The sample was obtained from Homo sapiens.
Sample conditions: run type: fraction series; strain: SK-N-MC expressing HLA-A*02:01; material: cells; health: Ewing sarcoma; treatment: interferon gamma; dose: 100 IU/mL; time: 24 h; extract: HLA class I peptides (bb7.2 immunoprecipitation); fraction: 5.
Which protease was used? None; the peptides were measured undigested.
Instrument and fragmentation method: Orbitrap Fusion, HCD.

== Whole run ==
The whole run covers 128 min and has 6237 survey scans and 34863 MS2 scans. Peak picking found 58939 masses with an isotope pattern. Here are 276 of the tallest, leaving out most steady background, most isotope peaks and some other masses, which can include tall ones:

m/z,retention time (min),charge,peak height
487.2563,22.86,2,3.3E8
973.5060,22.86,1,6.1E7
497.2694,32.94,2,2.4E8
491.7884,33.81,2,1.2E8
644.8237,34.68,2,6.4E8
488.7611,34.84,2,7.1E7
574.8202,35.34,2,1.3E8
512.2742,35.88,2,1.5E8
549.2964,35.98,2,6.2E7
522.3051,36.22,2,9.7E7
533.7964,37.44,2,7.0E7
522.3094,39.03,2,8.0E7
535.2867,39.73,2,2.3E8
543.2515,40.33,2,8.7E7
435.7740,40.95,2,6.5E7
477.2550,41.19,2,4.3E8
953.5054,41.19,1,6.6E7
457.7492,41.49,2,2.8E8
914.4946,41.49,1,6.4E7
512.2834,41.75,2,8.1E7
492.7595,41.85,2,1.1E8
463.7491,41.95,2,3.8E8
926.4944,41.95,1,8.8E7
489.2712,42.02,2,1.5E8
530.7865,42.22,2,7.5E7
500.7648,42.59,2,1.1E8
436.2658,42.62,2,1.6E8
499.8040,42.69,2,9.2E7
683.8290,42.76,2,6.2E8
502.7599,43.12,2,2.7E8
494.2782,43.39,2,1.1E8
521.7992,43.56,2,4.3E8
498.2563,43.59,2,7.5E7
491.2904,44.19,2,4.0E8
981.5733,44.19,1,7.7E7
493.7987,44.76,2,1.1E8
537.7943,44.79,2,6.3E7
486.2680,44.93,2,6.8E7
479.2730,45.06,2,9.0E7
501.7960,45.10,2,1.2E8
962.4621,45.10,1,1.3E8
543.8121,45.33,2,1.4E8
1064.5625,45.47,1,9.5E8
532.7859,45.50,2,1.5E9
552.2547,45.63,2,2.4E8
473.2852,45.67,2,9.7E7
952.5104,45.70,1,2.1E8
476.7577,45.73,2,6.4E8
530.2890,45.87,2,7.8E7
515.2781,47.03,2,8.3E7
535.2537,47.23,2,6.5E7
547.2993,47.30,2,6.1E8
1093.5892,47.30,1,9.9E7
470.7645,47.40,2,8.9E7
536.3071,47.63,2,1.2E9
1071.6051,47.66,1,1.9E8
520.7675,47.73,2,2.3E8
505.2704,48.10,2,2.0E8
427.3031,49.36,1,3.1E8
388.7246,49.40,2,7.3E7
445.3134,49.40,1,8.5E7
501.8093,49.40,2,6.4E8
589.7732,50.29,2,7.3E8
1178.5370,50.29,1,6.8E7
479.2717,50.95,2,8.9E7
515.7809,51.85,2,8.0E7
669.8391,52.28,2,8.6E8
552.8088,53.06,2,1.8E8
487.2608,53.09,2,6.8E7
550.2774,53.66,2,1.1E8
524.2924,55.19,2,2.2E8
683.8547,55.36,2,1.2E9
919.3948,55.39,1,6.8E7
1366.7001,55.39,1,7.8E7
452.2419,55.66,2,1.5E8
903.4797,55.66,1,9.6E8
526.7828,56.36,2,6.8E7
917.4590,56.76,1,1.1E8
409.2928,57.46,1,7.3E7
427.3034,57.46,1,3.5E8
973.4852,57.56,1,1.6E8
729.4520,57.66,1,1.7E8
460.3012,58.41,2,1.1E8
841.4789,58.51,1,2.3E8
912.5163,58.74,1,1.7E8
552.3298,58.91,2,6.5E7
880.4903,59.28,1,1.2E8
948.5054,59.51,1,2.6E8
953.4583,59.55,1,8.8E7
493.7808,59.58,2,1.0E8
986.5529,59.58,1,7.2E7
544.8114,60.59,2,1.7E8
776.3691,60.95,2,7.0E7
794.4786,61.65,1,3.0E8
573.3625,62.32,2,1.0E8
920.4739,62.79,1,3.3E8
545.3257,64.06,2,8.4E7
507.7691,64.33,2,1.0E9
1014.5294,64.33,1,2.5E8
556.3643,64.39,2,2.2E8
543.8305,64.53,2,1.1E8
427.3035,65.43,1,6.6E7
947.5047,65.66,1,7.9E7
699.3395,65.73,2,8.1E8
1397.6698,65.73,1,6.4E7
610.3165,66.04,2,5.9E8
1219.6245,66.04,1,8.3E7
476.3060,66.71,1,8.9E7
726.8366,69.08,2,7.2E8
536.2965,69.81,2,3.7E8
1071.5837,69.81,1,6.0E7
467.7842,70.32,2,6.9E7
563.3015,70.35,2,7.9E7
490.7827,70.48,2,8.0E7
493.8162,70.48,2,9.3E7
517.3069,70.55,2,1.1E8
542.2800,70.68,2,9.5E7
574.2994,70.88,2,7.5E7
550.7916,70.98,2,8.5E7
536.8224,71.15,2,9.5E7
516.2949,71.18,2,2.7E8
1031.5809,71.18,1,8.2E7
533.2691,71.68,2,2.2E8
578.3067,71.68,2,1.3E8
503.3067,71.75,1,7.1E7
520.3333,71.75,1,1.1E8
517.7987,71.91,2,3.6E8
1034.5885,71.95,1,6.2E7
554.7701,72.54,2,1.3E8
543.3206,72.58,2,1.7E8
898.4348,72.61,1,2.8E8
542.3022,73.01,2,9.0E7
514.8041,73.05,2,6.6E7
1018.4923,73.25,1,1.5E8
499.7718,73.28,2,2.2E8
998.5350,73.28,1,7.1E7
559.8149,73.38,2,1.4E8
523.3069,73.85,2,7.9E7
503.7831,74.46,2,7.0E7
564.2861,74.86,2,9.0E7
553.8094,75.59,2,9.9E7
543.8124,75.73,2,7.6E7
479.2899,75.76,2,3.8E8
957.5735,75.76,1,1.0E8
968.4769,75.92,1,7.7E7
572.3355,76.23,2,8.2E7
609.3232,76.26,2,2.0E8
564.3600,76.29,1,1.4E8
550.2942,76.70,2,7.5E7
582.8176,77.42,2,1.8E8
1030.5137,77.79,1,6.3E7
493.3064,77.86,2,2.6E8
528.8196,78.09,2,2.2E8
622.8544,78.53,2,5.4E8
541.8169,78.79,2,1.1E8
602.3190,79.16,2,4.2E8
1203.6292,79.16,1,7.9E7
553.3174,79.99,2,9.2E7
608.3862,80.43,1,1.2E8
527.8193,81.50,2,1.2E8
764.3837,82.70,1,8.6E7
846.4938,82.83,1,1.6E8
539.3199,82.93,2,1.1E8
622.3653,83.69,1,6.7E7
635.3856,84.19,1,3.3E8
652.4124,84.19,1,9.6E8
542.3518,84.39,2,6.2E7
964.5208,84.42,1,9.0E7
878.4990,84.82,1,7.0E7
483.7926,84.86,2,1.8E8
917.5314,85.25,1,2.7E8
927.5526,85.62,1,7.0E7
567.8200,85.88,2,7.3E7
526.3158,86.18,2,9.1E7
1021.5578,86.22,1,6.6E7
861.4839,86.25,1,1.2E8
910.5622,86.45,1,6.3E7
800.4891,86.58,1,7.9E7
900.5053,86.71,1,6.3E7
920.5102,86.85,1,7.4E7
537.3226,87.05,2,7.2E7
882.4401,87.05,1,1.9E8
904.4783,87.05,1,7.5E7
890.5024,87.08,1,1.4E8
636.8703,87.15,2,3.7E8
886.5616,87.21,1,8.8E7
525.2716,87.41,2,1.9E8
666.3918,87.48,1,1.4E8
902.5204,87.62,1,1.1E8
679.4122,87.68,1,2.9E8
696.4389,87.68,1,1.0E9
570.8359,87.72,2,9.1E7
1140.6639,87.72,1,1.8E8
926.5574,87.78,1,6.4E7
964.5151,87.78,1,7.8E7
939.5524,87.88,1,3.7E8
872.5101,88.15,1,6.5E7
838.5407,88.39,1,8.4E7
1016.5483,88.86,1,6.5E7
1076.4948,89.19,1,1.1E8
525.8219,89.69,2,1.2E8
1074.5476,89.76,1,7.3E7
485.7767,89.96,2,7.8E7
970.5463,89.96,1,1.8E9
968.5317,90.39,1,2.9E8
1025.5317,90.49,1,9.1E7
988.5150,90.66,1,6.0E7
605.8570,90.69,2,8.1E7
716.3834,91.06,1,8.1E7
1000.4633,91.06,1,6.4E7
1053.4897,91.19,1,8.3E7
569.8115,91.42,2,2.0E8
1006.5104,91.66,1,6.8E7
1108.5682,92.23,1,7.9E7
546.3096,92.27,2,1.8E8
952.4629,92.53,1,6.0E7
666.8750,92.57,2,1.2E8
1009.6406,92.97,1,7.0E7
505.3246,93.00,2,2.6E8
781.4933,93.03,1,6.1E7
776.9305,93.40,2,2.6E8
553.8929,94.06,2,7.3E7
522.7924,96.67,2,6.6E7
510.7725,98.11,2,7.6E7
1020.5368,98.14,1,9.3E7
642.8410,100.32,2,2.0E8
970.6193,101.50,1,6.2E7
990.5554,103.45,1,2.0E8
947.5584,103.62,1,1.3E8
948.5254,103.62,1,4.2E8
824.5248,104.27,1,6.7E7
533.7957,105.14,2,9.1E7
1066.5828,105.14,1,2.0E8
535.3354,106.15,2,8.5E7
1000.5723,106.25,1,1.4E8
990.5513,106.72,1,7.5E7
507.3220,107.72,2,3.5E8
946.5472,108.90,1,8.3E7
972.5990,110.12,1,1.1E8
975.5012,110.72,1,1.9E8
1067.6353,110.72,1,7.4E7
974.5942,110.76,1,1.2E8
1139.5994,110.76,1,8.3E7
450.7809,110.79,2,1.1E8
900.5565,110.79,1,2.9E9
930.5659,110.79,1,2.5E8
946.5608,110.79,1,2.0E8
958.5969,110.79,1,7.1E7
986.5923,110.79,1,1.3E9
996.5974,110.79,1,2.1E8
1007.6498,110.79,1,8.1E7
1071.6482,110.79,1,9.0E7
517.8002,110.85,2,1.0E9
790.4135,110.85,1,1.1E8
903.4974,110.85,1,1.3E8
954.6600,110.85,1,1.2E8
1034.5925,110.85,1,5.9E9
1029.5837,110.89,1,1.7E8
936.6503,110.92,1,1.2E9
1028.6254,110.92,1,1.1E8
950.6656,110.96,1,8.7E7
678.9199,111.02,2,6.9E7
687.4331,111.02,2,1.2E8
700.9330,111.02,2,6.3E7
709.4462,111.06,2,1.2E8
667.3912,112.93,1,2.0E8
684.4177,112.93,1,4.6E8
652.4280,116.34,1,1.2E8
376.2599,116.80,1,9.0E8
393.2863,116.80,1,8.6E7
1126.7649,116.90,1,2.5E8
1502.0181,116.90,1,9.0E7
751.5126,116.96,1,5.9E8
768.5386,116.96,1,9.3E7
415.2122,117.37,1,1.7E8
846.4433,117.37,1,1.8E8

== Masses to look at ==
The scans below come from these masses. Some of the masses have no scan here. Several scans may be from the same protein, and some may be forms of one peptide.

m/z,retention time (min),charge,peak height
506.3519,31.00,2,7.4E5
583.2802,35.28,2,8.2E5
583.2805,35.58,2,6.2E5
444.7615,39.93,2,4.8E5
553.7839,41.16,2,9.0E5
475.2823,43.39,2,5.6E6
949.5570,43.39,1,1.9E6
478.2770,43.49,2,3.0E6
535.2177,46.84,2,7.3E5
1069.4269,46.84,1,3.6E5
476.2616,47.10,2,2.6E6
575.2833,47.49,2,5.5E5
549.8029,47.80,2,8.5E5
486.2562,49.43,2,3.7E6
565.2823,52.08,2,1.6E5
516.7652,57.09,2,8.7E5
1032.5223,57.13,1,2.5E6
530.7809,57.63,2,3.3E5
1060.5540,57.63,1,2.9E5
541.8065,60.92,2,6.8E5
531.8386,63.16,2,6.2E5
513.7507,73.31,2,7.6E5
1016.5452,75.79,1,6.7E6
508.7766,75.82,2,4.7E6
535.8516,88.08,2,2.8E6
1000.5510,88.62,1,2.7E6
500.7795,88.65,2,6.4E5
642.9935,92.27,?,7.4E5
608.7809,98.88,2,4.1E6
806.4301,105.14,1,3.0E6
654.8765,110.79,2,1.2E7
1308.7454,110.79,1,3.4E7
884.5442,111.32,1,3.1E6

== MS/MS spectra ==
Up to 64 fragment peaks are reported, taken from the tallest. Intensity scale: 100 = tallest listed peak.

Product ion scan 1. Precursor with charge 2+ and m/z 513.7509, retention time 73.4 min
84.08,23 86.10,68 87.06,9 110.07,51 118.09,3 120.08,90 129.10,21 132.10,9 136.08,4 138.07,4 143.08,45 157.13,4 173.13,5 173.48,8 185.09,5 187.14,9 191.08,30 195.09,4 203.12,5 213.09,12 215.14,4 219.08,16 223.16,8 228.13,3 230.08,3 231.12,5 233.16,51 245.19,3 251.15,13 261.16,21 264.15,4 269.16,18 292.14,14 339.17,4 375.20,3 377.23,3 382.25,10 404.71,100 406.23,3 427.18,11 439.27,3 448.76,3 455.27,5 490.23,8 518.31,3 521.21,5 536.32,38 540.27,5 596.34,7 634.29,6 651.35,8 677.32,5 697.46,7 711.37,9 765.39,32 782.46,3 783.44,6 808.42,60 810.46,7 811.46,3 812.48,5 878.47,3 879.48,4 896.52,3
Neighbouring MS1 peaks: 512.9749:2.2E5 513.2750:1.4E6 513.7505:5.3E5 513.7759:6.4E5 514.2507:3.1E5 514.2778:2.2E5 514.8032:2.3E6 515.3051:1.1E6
Candidates:
* SMPDVDLHL, 99%
Interpreted peaks: 86.10 [imm(L/I)], 110.07 [imm(H)], 132.10 [y1], 185.09 [PD-CO internal], 191.08 [a2], 213.09 [PD internal], 219.08 [b2], 251.15 [y2-H2O], 269.16 [y2], 382.25 [y3], 404.71 [y7++], 427.18 [PDVD internal], 540.27 [PDVDL internal], 596.34 [y5], 677.32 [PDVDLH internal], 711.37 [y6], 808.42 [y7]
Apparently also in the isolation window: FLNDPGHLL [z=2] - 245.19 [y2], 261.16 [b2], 375.20 [b3], 439.27 [y4], 490.23 [b4], 536.32 [y5], 651.35 [y6], 765.39 [y7], 878.47 [y8]

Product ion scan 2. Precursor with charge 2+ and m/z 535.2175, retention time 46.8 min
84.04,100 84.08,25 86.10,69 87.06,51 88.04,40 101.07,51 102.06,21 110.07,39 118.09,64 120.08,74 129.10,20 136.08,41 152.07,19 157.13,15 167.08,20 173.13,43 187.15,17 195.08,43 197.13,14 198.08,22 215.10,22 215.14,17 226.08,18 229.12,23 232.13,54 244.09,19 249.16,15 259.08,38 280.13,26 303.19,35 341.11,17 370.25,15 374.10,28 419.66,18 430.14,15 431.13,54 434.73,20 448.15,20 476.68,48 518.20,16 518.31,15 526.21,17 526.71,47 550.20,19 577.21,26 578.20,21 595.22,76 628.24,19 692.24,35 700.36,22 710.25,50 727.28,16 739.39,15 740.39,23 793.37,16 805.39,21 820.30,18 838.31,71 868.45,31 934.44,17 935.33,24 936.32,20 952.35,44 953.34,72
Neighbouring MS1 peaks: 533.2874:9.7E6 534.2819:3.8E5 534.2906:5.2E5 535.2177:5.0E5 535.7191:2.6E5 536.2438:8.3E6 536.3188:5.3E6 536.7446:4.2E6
Candidates:
* QM(+15.99)DGFDQNV, 99%
Interpreted peaks: 84.04 [imm(Q-NH3)], 87.06 [imm(N)], 88.04 [imm(D)], 101.07 [a1], 118.09 [y1], 120.08 [imm(F)], 215.10 [y2-NH3], 232.13 [y2], 244.09 [DQ internal], 259.08 [b2-NH3], 374.10 [b3-NH3], 430.14 [b4-H2O], 431.13 [b4-NH3], 448.15 [b4], 526.21 [prec-H2O++], 526.71 [prec-NH3++], 577.21 [b5-H2O], 578.20 [b5-NH3], 595.22 [b5], 692.24 [b6-H2O], 710.25 [b6], 820.30 [b7-H2O], 838.31 [b7], 935.33 [b8-NH3], 952.35 [b8]

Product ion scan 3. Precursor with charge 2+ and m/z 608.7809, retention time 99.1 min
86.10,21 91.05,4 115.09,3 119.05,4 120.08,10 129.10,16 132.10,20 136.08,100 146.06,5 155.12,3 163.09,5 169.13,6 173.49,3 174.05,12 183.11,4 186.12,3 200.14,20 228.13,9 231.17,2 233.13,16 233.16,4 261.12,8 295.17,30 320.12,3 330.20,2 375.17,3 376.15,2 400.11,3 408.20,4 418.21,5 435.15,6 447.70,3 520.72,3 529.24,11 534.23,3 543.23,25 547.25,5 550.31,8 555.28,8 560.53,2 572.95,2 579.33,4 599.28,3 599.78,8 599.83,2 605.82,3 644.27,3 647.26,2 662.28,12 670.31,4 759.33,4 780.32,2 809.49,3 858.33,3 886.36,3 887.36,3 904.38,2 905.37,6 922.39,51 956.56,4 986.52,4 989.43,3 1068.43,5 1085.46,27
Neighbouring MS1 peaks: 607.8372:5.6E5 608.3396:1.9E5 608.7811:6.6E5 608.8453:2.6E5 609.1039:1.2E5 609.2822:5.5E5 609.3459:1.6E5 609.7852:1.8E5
Candidates: unidentified

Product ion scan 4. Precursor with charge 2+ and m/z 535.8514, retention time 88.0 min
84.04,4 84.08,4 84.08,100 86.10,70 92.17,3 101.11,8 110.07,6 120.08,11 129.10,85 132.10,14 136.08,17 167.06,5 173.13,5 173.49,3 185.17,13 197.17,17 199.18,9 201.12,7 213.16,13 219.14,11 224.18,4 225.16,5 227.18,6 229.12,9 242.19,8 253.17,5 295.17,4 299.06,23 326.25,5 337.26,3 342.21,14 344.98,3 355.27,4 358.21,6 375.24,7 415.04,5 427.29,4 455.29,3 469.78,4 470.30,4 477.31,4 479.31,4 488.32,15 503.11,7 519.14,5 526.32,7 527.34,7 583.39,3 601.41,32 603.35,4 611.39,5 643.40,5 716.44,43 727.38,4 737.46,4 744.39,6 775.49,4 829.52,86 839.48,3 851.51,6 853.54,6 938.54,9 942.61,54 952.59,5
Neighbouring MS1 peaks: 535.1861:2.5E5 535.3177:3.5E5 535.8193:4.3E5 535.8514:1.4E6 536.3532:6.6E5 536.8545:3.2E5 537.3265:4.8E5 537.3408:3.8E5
Candidates:
* KILDLTRVL, 99%
Interpreted peaks: 84.08 [imm(K-NH3)], 86.10 [imm(L/I)], 101.11 [a1], 132.10 [y1], 199.18 [IL-CO internal], 201.12 [LD-CO internal], 224.18 [b2-H2O], 225.16 [b2-NH3], 227.18 [IL internal], 229.12 [LD internal], 242.19 [b2], 337.26 [b3-H2O], 342.21 [ILD internal], 355.27 [b3], 455.29 [ILDL internal], 470.30 [b4], 488.32 [y4], 527.34 [prec-NH3++], 583.39 [b5], 601.41 [y5], 716.44 [y6], 829.52 [y7], 942.61 [y8]
Apparently also in the isolation window: VLLGPSGLNSI [z=2] - 213.16 [b2], 219.14 [y2], 326.25 [b3], 737.46 [b8], 744.39 [y8], 851.51 [b9], 938.54 [b10]

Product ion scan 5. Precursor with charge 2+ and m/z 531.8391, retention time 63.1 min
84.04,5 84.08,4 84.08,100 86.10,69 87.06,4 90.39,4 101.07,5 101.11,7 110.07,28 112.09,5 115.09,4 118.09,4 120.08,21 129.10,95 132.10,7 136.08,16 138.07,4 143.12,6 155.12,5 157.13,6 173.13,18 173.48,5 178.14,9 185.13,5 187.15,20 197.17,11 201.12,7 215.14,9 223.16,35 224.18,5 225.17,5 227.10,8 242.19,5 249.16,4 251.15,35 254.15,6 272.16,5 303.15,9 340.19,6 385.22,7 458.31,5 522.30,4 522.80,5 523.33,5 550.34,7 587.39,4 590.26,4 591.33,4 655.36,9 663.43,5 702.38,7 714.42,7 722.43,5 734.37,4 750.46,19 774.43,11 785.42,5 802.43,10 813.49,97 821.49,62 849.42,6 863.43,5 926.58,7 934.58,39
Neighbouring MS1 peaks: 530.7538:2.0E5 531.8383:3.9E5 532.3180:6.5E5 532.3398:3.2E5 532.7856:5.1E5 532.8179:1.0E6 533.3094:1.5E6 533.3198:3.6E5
Candidates:
* KLASLYRLV, 99%
Interpreted peaks: 84.08 [imm(K-NH3)], 86.10 [imm(L/I)], 101.11 [a1], 112.09 [imm(R-NH3)], 118.09 [y1], 136.08 [imm(Y)], 224.18 [b2-H2O], 242.19 [b2], 254.15 [LAS-H2O internal], 272.16 [LAS internal], 523.33 [prec-NH3++], 550.34 [y4], 663.43 [y5], 750.46 [y6], 821.49 [y7], 934.58 [y8]

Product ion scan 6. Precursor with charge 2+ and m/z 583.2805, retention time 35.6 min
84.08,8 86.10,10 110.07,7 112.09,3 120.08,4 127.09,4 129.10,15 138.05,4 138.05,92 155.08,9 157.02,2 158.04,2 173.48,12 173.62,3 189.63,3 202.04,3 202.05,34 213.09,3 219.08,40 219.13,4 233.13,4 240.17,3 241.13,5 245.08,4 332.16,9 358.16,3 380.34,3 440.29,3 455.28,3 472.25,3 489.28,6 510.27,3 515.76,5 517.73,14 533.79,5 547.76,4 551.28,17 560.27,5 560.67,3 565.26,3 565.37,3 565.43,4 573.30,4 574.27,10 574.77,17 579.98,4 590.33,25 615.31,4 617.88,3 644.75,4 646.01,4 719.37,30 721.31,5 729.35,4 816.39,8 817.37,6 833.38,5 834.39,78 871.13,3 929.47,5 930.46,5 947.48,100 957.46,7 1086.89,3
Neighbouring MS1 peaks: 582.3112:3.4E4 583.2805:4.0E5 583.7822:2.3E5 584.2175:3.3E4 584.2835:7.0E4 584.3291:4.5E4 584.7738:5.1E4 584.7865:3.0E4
Candidates:
* AM(+15.99)IDETRNSL, 99%
Interpreted peaks: 86.10 [imm(L/I)], 112.09 [imm(R-NH3)], 155.08 [b2-CH4SO], 219.08 [b2], 219.13 [y2], 245.08 [DE internal], 332.16 [b3], 358.16 [IDE internal], 472.25 [y4-NH3], 489.28 [y4], 515.76 [y9-CH4SO++], 517.73 [b9++], 547.76 [y9++], 551.28 [prec-CH4SO++], 573.30 [y5-NH3], 574.27 [prec-H2O++], 574.77 [prec-NH3++], 590.33 [y5], 719.37 [y6], 816.39 [y7-H2O], 817.37 [y7-NH3], 833.38 [b7], 834.39 [y7], 929.47 [y8-H2O], 930.46 [y8-NH3], 947.48 [y8]

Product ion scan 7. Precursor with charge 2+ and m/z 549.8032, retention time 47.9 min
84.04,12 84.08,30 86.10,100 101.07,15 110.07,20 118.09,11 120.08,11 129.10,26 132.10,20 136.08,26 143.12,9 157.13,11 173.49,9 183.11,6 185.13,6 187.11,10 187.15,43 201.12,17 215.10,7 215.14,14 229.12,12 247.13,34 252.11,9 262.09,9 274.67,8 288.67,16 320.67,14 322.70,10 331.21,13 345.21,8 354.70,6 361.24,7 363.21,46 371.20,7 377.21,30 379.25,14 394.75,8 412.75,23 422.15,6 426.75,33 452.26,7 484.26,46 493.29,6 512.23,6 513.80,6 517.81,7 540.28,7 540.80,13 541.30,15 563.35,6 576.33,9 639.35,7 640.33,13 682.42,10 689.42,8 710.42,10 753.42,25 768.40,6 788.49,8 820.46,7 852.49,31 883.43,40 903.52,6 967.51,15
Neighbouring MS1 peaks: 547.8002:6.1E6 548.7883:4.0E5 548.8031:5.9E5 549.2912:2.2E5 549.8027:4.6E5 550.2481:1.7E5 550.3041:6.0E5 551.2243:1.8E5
Candidates:
* KLHNM(+15.99)IVDL, 99%
Interpreted peaks: 84.08 [imm(K-NH3)], 86.10 [imm(L/I)], 110.07 [imm(H)], 132.10 [y1], 187.11 [VD-CO internal], 215.10 [VD internal], 229.12 [y2-H2O], 247.13 [y2], 252.11 [HN internal], 262.09 [NM(+15.99) internal], 320.67 [b5++], 361.24 [b3-H2O], 377.21 [b6++], 379.25 [b3], 426.75 [b7++], 484.26 [b8++], 493.29 [b4], 512.23 [LHNM(+15.99) internal], 517.81 [prec-CH4SO++], 540.80 [prec-H2O++], 541.30 [prec-H2O++ 13C], 576.33 [b5-CH4SO], 640.33 [b5], 689.42 [b6-CH4SO], 753.42 [b6], 788.49 [b7-CH4SO], 852.49 [b7], 903.52 [b8-CH4SO], 967.51 [b8]

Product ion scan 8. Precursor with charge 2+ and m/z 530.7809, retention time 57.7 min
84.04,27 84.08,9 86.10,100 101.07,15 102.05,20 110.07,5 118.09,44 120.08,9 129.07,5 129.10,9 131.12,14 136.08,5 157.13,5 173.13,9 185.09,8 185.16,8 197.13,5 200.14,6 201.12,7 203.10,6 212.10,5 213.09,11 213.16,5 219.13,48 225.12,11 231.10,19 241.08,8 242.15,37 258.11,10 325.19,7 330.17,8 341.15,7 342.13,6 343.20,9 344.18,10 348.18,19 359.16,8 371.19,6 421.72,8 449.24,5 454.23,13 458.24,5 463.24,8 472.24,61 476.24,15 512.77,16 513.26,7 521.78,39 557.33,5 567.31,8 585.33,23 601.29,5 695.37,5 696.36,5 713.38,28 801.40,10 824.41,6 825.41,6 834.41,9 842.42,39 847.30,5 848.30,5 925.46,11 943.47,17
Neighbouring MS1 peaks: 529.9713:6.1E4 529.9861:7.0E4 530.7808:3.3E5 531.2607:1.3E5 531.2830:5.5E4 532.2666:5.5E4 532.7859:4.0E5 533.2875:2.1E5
Candidates:
* IQTELQETV, 99%
Interpreted peaks: 84.04 [imm(E-H2O)], 86.10 [imm(L/I)], 101.07 [imm(Q)], 102.05 [imm(E)], 118.09 [y1], 201.12 [y2-H2O], 203.10 [TE-CO internal], 213.09 [TE-H2O internal], 219.13 [y2], 225.12 [b2-NH3], 231.10 [TE internal], 242.15 [b2], 258.11 [QE internal], 325.19 [b3-H2O], 330.17 [y3-H2O], 341.15 [QTE-H2O internal], 343.20 [b3], 344.18 [TEL internal], 348.18 [y3], 359.16 [QTE internal], 371.19 [ELQ internal], 454.23 [b4-H2O], 472.24 [b4], 476.24 [y4], 521.78 [prec-H2O++], 557.33 [a5], 567.31 [b5-H2O], 585.33 [b5], 695.37 [b6-H2O], 696.36 [b6-NH3], 713.38 [b6], 801.40 [y7-H2O], 824.41 [b7-H2O], 825.41 [b7-NH3], 842.42 [b7], 925.46 [b8-H2O], 943.47 [b8]

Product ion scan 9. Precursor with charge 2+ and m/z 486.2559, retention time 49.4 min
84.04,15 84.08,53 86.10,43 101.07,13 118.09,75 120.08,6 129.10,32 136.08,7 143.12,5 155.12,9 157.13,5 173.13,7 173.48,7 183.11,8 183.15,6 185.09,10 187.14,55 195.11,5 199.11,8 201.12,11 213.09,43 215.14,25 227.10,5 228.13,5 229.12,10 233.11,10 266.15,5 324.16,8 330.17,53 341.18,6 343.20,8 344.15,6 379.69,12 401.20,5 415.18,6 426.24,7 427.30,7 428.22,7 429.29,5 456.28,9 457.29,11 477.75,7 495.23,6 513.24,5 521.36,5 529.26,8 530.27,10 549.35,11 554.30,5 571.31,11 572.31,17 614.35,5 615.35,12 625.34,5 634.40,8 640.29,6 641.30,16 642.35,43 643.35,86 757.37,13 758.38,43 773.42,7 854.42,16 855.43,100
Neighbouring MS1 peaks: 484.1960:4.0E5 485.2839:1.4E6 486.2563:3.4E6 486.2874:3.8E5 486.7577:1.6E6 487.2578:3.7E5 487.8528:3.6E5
Candidates:
* KVDIDAPDV, 99%
Interpreted peaks: 84.08 [imm(K-NH3)], 86.10 [imm(L/I)], 118.09 [y1], 233.11 [y2], 330.17 [y3], 343.20 [b3], 344.15 [DID internal], 401.20 [y4], 415.18 [DIDA internal], 456.28 [b4], 571.31 [b5], 614.35 [a6], 642.35 [b6], 854.42 [b8]

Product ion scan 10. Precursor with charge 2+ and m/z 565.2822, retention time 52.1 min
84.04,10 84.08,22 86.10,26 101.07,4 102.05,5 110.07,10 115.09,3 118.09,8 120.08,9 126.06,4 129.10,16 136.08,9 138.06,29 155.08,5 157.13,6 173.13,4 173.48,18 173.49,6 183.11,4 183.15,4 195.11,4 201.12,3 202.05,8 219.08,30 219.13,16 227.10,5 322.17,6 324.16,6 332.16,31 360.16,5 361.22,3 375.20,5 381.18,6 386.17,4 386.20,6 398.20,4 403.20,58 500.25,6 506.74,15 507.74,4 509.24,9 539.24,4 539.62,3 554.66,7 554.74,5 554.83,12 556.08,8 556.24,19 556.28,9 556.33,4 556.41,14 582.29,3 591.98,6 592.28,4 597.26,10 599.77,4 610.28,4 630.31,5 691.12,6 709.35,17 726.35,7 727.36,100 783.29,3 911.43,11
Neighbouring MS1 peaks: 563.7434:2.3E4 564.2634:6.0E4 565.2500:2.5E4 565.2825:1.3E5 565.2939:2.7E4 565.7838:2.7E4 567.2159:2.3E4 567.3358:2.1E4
Candidates:
* AM(+15.99)LAPPEGQTV, 99%
Interpreted peaks: 84.04 [imm(E-H2O)], 86.10 [imm(L/I)], 101.07 [imm(Q)], 102.05 [imm(E)], 118.09 [y1], 155.08 [b2-CH4SO], 195.11 [PP internal], 201.12 [y2-H2O], 219.08 [b2], 219.13 [y2], 227.10 [PE internal], 324.16 [PPE internal], 332.16 [b3], 375.20 [a4], 381.18 [PPEG internal], 386.20 [y4-H2O], 403.20 [b4], 500.25 [b5], 509.24 [PPEGQ internal], 556.28 [prec-H2O++], 610.28 [PPEGQT internal], 630.31 [y6], 709.35 [y7-H2O], 726.35 [b7], 727.36 [y7], 911.43 [b9]

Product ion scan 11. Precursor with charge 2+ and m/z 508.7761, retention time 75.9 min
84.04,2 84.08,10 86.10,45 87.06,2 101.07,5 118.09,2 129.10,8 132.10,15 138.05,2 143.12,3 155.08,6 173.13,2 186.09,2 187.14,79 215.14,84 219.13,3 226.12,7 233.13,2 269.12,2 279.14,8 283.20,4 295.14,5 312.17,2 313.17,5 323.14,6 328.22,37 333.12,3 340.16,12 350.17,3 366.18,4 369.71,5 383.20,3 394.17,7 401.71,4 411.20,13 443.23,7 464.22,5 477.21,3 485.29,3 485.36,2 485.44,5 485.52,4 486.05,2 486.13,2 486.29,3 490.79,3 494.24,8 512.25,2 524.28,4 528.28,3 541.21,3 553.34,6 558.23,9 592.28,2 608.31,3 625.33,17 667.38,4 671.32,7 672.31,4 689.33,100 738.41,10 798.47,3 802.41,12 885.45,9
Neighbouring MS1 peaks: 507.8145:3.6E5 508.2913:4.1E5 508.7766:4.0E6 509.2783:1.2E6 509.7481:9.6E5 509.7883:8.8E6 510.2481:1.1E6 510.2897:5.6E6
Candidates:
* TLLPGANAM(+15.99)L, 99%
Interpreted peaks: 86.10 [imm(L/I)], 87.06 [imm(N)], 132.10 [y1], 155.08 [PG internal], 186.09 [AN internal], 187.14 [a2], 215.14 [b2], 226.12 [PGA internal], 279.14 [y2], 328.22 [b3], 333.12 [NAM(+15.99) internal], 340.16 [PGAN internal], 350.17 [y3], 411.20 [PGANA internal], 464.22 [y4], 528.28 [y6-CH4SO], 553.34 [b6], 558.23 [PGANAM(+15.99) internal], 592.28 [y6], 625.33 [y7-CH4SO], 667.38 [b7], 672.31 [y7-NH3], 689.33 [y7], 738.41 [b8], 802.41 [y8], 885.45 [b9]

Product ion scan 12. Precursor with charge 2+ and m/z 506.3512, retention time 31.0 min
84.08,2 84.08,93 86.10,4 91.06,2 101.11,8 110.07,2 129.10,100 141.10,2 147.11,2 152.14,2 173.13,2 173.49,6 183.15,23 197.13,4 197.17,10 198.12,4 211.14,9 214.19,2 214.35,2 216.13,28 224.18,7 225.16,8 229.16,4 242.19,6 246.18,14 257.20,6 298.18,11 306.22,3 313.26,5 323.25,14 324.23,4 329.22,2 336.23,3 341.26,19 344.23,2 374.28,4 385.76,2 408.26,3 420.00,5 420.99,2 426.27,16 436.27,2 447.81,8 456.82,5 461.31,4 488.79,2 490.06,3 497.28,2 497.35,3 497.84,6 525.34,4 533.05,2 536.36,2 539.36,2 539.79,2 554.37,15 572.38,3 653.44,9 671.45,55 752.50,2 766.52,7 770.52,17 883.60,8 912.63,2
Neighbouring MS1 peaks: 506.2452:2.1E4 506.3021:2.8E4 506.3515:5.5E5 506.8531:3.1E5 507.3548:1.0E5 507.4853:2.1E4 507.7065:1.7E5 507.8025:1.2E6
Candidates:
* KLVPLSKKV, 99%
Interpreted peaks: 84.08 [imm(K-NH3)], 86.10 [imm(L/I)], 101.11 [a1], 211.14 [b4-NH3++], 214.19 [a2], 224.18 [b2-H2O], 225.16 [b2-NH3], 229.16 [y2-NH3], 242.19 [b2], 246.18 [y2], 298.18 [PLS internal], 313.26 [a3], 323.25 [b3-H2O], 324.23 [b3-NH3], 329.22 [LSK internal], 336.23 [y6++], 341.26 [b3], 344.23 [SKK internal], 374.28 [y3], 385.76 [y7++], 426.27 [PLSK internal], 447.81 [b8++], 461.31 [y4], 497.35 [prec-H2O++], 497.84 [prec-NH3++], 554.37 [PLSKK internal], 653.44 [y6-H2O], 671.45 [y6], 752.50 [y7-H2O], 766.52 [b7], 770.52 [y7], 883.60 [y8]

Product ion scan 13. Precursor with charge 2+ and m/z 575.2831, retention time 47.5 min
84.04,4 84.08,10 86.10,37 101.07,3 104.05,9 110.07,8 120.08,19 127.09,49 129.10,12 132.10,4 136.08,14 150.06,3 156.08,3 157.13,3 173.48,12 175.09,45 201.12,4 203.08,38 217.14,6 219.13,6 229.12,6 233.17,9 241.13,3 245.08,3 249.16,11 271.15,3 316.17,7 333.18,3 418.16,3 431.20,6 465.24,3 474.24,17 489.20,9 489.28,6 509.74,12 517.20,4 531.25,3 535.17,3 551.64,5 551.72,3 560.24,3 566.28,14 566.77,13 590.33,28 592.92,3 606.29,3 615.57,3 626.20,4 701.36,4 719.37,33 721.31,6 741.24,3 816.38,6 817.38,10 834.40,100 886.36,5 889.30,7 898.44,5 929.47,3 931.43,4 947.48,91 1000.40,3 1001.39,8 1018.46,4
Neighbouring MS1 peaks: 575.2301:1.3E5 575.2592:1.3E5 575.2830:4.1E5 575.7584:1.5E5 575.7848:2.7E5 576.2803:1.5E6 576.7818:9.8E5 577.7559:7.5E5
Compared with scan 6, this peptide measures about 15.99 Da lighter. Shared peaks include scan 6's y2, y4, y5, y6, y7 and y8. Shifted by that mass, divided by the ion's charge: that scan's b2 to 203.08, b3 to 316.17, b7 to 817.38, b9++ to 509.74.
Candidates:
* AMIDETRNSL, 99%
Interpreted peaks: 84.04 [imm(E-H2O)], 86.10 [imm(L/I)], 104.05 [imm(M)], 132.10 [y1], 175.09 [a2], 201.12 [y2-H2O], 203.08 [b2], 219.13 [y2], 229.12 [ID internal], 245.08 [DE internal], 316.17 [b3], 333.18 [y3], 431.20 [b4], 465.24 [y8-H2O++], 474.24 [y8++], 489.20 [MIDE internal], 489.28 [y4], 509.74 [b9++], 531.25 [y9-NH3++], 560.24 [b5], 566.28 [prec-H2O++], 566.77 [prec-NH3++], 590.33 [y5], 701.36 [y6-H2O], 719.37 [y6], 816.38 [y7-H2O], 817.38 [b7], 834.40 [y7], 929.47 [y8-H2O], 931.43 [b8], 947.48 [y8], 1018.46 [b9]

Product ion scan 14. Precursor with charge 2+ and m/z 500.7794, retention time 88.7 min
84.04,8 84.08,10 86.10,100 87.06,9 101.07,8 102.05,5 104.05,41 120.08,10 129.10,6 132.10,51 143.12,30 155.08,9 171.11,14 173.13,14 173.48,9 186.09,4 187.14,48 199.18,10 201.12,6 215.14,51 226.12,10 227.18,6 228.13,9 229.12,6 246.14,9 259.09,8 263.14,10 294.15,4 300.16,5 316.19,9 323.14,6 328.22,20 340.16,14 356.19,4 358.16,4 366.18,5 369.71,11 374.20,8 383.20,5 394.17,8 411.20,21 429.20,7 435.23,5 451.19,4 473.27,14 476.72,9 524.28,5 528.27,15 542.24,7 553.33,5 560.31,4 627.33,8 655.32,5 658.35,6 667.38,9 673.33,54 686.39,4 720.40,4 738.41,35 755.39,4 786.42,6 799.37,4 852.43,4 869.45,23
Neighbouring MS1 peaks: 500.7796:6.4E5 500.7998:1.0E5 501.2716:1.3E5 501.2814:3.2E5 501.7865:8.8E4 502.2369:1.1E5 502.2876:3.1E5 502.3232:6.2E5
Relative to scan 11, this peptide measures about 15.99 Da lighter. Shared peaks include that scan's b2, b3, b6, b7, b8 and y1. Moved by the same mass: scan 11's b9 to 869.45, y2 to 263.14, y7 to 673.33, y8 to 786.42.
Candidates:
* TLLPGANAML, 99%
Interpreted peaks: 86.10 [imm(L/I)], 87.06 [imm(N)], 104.05 [imm(M)], 132.10 [y1], 155.08 [PG internal], 186.09 [AN internal], 187.14 [a2], 199.18 [LL-CO internal], 215.14 [b2], 226.12 [PGA internal], 227.18 [LL internal], 263.14 [y2], 328.22 [b3], 340.16 [PGAN internal], 411.20 [PGANA internal], 542.24 [PGANAM internal], 553.33 [b6], 667.38 [b7], 673.33 [y7], 720.40 [b8-H2O], 738.41 [b8], 786.42 [y8], 852.43 [b9-NH3], 869.45 [b9]
Apparently also in the isolation window: GLEEVVQNL [z=2] - 171.11 [b2], 246.14 [y2], 300.16 [b3], 374.20 [y3], 429.20 [b4], 473.27 [y4], 528.27 [b5], 627.33 [b6], 755.39 [b7]

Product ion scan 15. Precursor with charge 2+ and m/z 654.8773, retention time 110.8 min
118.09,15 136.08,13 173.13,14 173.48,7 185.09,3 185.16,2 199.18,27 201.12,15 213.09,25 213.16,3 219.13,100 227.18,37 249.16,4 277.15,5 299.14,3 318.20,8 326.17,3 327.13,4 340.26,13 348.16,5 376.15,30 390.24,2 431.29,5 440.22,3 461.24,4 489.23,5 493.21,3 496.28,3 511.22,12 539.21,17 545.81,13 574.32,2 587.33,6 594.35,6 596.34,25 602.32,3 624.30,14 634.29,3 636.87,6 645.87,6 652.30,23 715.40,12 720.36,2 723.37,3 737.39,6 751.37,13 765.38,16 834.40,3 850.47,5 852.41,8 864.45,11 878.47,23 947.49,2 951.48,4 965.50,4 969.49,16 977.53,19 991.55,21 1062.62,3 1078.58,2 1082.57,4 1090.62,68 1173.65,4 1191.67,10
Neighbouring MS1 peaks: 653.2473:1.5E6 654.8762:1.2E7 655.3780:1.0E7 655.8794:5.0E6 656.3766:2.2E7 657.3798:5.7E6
Candidates:
* LLLPDYYLVTV, 99%
Interpreted peaks: 118.09 [y1], 136.08 [imm(Y)], 185.09 [PD-CO internal], 185.16 [LV-CO internal], 199.18 [a2], 201.12 [y2-H2O], 213.09 [PD internal], 213.16 [LV internal], 219.13 [y2], 227.18 [b2], 249.16 [YL-CO internal], 277.15 [YL internal], 299.14 [YY-CO internal], 318.20 [y3], 326.17 [LPD internal], 327.13 [YY internal], 340.26 [b3], 376.15 [PDY internal], 431.29 [y4], 440.22 [YYL internal], 489.23 [LPDY internal], 539.21 [PDYY internal], 594.35 [y5], 645.87 [prec-H2O++], 652.30 [PDYYL internal], 715.40 [b6], 751.37 [PDYYLV internal], 850.47 [a7], 878.47 [b7], 951.48 [y8-H2O], 969.49 [y8], 991.55 [b8], 1062.62 [a9], 1082.57 [y9], 1090.62 [b9], 1173.65 [b10-H2O], 1191.67 [b10]

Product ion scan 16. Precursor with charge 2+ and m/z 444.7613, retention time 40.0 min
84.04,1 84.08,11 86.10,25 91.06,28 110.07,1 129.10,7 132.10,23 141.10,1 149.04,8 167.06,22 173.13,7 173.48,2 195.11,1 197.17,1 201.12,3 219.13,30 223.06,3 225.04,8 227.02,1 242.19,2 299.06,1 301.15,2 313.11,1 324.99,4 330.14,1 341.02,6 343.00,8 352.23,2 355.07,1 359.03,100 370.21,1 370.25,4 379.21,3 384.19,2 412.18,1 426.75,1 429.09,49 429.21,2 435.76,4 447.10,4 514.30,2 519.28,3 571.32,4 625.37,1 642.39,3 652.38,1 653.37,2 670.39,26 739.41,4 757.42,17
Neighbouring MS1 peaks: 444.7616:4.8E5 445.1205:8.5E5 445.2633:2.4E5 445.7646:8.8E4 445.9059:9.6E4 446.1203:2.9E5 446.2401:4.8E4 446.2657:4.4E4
Candidates:
* KLQGSGVSL, 99%
Interpreted peaks: 84.04 [imm(Q-NH3)], 84.08 [imm(K-NH3)], 86.10 [imm(L/I)], 132.10 [y1], 201.12 [y2-H2O], 219.13 [y2], 242.19 [b2], 301.15 [GSGV internal], 330.14 [QGSG internal], 352.23 [b3-H2O], 370.21 [b8-H2O++], 370.25 [b3], 379.21 [b8++], 435.76 [prec-H2O++], 514.30 [b5], 519.28 [y6], 571.32 [b6], 642.39 [a7], 652.38 [b7-H2O], 653.37 [b7-NH3], 670.39 [b7], 739.41 [b8-H2O], 757.42 [b8]

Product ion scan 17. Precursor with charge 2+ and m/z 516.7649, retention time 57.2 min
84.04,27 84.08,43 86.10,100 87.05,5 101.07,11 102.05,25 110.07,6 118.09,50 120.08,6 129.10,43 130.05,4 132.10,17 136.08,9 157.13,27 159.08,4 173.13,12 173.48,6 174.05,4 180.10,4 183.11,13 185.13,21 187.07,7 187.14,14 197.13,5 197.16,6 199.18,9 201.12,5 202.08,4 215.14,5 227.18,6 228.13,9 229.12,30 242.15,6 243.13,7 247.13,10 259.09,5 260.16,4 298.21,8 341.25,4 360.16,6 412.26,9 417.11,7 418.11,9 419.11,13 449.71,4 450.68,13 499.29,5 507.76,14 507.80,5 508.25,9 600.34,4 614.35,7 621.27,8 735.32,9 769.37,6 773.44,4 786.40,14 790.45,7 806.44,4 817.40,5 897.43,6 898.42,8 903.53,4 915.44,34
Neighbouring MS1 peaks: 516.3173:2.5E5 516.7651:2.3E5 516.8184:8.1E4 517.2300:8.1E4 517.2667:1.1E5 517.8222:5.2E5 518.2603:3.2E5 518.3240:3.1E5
Candidates:
* ALINSTGEEV, 99%
Interpreted peaks: 84.04 [imm(E-H2O)], 86.10 [imm(L/I)], 87.05 [imm(N)], 102.05 [imm(E)], 118.09 [y1], 157.13 [a2], 159.08 [TG internal], 185.13 [b2], 187.07 [GE internal], 199.18 [LI-CO internal], 202.08 [NS internal], 227.18 [LI internal], 228.13 [IN internal], 229.12 [y2-H2O], 247.13 [y2], 259.09 [EE internal], 298.21 [b3], 412.26 [b4], 499.29 [b5], 507.76 [prec-H2O++], 508.25 [prec-NH3++], 600.34 [b6], 621.27 [y6], 735.32 [y7], 769.37 [b8-NH3], 786.40 [b8], 897.43 [b9-H2O], 898.42 [b9-NH3], 915.44 [b9]

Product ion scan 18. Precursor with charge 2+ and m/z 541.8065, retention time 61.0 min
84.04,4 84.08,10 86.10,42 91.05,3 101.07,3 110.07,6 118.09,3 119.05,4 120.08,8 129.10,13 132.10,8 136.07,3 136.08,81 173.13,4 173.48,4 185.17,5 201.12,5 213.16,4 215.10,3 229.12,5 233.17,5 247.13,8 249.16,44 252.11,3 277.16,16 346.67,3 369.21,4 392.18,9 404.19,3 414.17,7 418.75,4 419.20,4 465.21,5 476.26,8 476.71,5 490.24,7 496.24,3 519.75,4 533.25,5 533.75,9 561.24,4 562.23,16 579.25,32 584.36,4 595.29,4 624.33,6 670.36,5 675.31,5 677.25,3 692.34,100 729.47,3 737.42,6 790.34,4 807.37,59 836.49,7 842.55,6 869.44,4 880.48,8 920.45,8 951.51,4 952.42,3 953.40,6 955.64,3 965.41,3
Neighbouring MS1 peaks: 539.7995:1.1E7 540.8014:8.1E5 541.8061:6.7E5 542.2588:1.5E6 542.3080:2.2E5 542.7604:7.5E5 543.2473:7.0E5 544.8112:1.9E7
Compared with scan 7, the neutral mass is about 15.99 Da lighter. Recurring here: scan 7's y1 and y2. Moved by the same mass, divided by the ion's charge: that scan's b5 to 624.33, b6 to 737.42, b6++ to 369.21, b7 to 836.49, b7++ to 418.75.
Candidates:
* KLHNMIVDL, 98%
Interpreted peaks: 84.08 [imm(K-NH3)], 86.10 [imm(L/I)], 110.07 [imm(H)], 132.10 [y1], 229.12 [y2-H2O], 247.13 [y2], 369.21 [b6++], 418.75 [b7++], 476.26 [b8++], 624.33 [b5], 737.42 [b6], 836.49 [b7], 951.51 [b8]

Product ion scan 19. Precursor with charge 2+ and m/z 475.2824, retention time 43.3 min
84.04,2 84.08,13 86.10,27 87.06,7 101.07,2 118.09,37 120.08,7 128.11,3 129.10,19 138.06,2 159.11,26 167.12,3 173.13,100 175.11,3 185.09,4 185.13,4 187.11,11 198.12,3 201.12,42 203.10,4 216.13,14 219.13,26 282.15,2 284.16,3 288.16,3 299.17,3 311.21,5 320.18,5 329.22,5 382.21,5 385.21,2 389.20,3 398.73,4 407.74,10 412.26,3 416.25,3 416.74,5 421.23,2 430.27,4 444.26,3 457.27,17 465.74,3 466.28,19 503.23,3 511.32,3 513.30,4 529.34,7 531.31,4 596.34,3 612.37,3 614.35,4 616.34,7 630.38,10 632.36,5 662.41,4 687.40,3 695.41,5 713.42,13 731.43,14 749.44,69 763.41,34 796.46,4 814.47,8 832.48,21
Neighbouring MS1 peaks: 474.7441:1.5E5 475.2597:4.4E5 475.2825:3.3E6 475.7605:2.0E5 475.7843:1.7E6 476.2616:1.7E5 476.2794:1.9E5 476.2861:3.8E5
Candidates:
* SLSKITTTV, 99%
Interpreted peaks: 84.08 [imm(K-NH3)], 86.10 [imm(L/I)], 118.09 [y1], 173.13 [a2], 175.11 [TT-CO internal], 185.09 [TT-H2O internal], 198.12 [SK-H2O internal], 201.12 [b2], 203.10 [TT internal], 216.13 [SK internal], 219.13 [y2], 288.16 [b3], 311.21 [LSK-H2O internal], 320.18 [y3], 329.22 [LSK internal], 407.74 [b8-H2O++], 416.25 [b4], 416.74 [b8++], 421.23 [y4], 430.27 [SKIT internal], 466.28 [prec-H2O++], 511.32 [b5-H2O], 529.34 [b5], 612.37 [b6-H2O], 630.38 [b6], 662.41 [y6], 713.42 [b7-H2O], 731.43 [b7], 749.44 [y7], 814.47 [b8-H2O], 832.48 [b8]

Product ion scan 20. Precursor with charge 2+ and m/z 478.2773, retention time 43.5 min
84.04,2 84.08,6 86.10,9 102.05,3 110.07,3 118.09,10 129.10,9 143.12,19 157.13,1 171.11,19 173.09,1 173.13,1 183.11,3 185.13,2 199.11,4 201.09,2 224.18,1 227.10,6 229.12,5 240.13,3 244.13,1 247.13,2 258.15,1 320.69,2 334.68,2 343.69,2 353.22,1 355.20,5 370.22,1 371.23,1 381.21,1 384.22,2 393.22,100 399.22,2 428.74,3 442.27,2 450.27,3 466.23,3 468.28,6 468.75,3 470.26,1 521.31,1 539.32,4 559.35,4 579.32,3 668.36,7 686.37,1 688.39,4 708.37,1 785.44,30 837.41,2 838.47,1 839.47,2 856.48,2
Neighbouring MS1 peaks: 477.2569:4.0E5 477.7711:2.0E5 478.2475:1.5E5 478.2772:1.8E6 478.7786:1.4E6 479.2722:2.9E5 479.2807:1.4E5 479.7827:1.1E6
Candidates:
* VAPEKLAEV, 99%
Interpreted peaks: 84.04 [imm(E-H2O)], 84.08 [imm(K-NH3)], 86.10 [imm(L/I)], 102.05 [imm(E)], 118.09 [y1], 143.12 [a2], 157.13 [LA-CO internal], 171.11 [b2], 173.09 [AE-CO internal], 185.13 [LA internal], 199.11 [PE-CO internal], 201.09 [AE internal], 227.10 [PE internal], 229.12 [y2-H2O], 240.13 [EK-H2O internal], 247.13 [y2], 258.15 [EK internal], 353.22 [EKL-H2O internal], 355.20 [PEK internal], 371.23 [EKL internal], 384.22 [y7-H2O++], 393.22 [y7++], 428.74 [y8++], 442.27 [EKLA internal], 468.28 [PEKL internal], 539.32 [PEKLA internal], 559.35 [y5], 668.36 [PEKLAE internal], 688.39 [y6], 785.44 [y7], 838.47 [b8], 856.48 [y8]

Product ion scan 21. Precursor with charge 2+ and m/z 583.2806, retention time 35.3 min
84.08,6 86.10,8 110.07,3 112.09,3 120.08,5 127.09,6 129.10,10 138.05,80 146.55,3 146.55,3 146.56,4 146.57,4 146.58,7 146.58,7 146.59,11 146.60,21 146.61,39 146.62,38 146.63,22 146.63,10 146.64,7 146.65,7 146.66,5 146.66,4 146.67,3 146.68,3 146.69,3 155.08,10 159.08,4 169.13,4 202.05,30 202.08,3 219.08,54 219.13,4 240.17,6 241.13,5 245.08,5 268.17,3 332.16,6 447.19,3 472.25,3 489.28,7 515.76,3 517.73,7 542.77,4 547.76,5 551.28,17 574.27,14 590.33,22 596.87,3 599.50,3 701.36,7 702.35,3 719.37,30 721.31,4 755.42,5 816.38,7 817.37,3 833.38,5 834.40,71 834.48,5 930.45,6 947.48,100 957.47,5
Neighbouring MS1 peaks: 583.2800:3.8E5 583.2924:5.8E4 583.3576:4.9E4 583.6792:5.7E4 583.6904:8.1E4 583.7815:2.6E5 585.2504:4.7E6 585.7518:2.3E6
The same precursor as scan 6 and at about the same time. The peaks in common include that scan's b9++, y2, y4, y5, y6, y7, y8 and y9++.
Candidates:
* AM(+15.99)IDETRNSL, 99%
Interpreted peaks: 86.10 [imm(L/I)], 112.09 [imm(R-NH3)], 155.08 [b2-CH4SO], 202.08 [NS internal], 219.08 [b2], 219.13 [y2], 245.08 [DE internal], 268.17 [b3-CH4SO], 332.16 [b3], 447.19 [b4], 472.25 [y4-NH3], 489.28 [y4], 515.76 [y9-CH4SO++], 517.73 [b9++], 547.76 [y9++], 551.28 [prec-CH4SO++], 574.27 [prec-H2O++], 590.33 [y5], 701.36 [y6-H2O], 719.37 [y6], 816.38 [y7-H2O], 817.37 [y7-NH3], 833.38 [b7], 834.40 [y7], 930.45 [y8-NH3], 947.48 [y8]

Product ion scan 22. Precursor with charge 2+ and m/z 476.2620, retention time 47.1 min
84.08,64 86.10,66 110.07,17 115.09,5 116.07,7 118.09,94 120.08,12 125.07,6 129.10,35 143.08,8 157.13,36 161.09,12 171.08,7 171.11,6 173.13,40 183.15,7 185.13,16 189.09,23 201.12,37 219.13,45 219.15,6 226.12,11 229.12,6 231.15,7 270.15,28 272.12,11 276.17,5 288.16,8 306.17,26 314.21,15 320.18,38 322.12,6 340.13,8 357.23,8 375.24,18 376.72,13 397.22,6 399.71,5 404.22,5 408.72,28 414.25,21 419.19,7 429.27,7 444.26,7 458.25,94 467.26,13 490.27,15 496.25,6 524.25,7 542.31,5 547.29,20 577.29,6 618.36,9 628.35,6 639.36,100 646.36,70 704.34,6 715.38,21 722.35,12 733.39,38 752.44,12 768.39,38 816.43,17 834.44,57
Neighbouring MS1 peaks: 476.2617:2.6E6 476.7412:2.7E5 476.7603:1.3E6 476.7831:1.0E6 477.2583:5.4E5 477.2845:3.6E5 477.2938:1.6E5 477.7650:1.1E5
Candidates:
* KFVDGVSTV, 99%
Interpreted peaks: 84.08 [imm(K-NH3)], 118.09 [y1], 120.08 [imm(F)], 201.12 [y2-H2O], 219.13 [y2], 272.12 [VDG internal], 276.17 [b2], 288.16 [y3-H2O], 306.17 [y3], 357.23 [b3-H2O], 375.24 [b3], 408.72 [b8-H2O++], 419.19 [FVDG internal], 467.26 [prec-H2O++], 490.27 [b4], 547.29 [b5], 577.29 [y6], 618.36 [a6], 628.35 [b6-H2O], 646.36 [b6], 715.38 [b7-H2O], 733.39 [b7], 816.43 [b8-H2O], 834.44 [b8]
Apparently also in the isolation window: ALDSHPTIV [z=2] - 185.13 [b2], 429.27 [y4], 524.25 [b5], 722.35 [b7], 768.39 [y7]

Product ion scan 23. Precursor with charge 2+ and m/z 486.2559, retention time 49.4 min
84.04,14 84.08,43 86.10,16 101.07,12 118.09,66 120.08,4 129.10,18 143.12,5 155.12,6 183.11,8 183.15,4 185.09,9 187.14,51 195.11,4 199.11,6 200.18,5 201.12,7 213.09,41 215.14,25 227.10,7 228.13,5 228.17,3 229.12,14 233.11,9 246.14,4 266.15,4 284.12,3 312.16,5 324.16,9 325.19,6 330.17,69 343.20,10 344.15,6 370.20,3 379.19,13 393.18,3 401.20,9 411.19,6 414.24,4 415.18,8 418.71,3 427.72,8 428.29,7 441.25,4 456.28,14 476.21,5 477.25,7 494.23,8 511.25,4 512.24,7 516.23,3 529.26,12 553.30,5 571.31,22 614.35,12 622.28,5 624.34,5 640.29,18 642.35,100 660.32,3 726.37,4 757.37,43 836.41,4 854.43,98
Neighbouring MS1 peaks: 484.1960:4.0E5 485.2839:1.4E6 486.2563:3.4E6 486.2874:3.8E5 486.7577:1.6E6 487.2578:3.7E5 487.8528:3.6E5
Same precursor as scan 9 and at about the same time. Shared peaks include that scan's b4, b5, b6, b8, y1, y2, y3 and y4.
Candidates:
* KVDIDAPDV, 99%
Interpreted peaks: 84.08 [imm(K-NH3)], 86.10 [imm(L/I)], 118.09 [y1], 185.09 [PD-CO internal], 200.18 [a2], 201.12 [DI-CO internal], 213.09 [PD internal], 228.17 [b2], 229.12 [DI internal], 233.11 [y2], 284.12 [DAP internal], 312.16 [y3-H2O], 325.19 [b3-H2O], 330.17 [y3], 343.20 [b3], 344.15 [DID internal], 370.20 [b7++], 401.20 [y4], 415.18 [DIDA internal], 418.71 [b8-H2O++], 427.72 [b8++], 428.29 [a4], 456.28 [b4], 477.25 [prec-H2O++], 516.23 [y5], 553.30 [b5-H2O], 571.31 [b5], 614.35 [a6], 624.34 [b6-H2O], 642.35 [b6], 836.41 [b8-H2O], 854.43 [b8]

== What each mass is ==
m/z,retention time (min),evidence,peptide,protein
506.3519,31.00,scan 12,KLVPLSKKV,MAK16
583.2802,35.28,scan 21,AM(+15.99)IDETRNSL,IMMT
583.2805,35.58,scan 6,AM(+15.99)IDETRNSL,IMMT
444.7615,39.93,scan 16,KLQGSGVSL,AHNAK
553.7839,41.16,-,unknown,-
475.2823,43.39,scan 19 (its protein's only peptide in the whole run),SLSKITTTV,ARFRP1 (rests on one peptide)
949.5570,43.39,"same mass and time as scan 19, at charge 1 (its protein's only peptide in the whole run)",SLSKITTTV,ARFRP1 (rests on one peptide)
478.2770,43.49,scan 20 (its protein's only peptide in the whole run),VAPEKLAEV,CCDC106 (rests on one peptide)
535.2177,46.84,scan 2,QM(+15.99)DGFDQNV,PSMC4
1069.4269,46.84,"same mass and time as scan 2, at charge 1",QM(+15.99)DGFDQNV,PSMC4
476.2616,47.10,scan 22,KFVDGVSTV,SMC2
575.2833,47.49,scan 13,AMIDETRNSL,IMMT
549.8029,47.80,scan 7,KLHNM(+15.99)IVDL,IMMT
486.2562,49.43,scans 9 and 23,KVDIDAPDV,AHNAK
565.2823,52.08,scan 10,AM(+15.99)LAPPEGQTV,SMC2
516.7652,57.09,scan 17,ALINSTGEEV,LMNA
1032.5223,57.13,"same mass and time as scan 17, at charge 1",ALINSTGEEV,LMNA
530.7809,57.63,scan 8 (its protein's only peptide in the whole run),IQTELQETV,FCHSD2 (rests on one peptide)
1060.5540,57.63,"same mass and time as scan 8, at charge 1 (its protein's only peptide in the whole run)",IQTELQETV,FCHSD2 (rests on one peptide)
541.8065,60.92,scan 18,KLHNMIVDL,IMMT
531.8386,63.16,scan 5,KLASLYRLV,ADD3
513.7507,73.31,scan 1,SMPDVDLHL,AHNAK
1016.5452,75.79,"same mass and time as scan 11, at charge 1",TLLPGANAM(+15.99)L,SMC2
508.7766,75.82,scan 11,TLLPGANAM(+15.99)L,SMC2
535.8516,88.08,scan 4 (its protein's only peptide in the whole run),KILDLTRVL,SUGCT (rests on one peptide)
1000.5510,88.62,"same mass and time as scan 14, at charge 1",TLLPGANAML,SMC2
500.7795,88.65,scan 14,TLLPGANAML,SMC2
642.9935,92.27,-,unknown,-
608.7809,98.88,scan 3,unknown,-
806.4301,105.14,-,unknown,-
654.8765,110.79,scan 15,LLLPDYYLVTV,SND1
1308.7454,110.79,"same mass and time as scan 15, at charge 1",LLLPDYYLVTV,SND1
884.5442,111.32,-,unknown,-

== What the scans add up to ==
- Scans 1, 9, 16 and 23: 3 peptides of Neuroblast differentiation-associated protein AHNAK (AHNAK, Q09666). These scans cover residues 730-738, 819-827 and 5847-5855 of its 5890 residues.
- Scans 6, 7, 13, 18 and 21: 2 peptides of MICOS complex subunit MIC60 (IMMT, Q16891). These scans cover residues 330-338 and 646-655 of its 758 residues.
- Scans 10, 11, 14 and 22: 3 peptides of Structural maintenance of chromosomes protein 2 (SMC2, O95347). These scans cover residues 1047-1064 and 1160-1168 of its 1197 residues.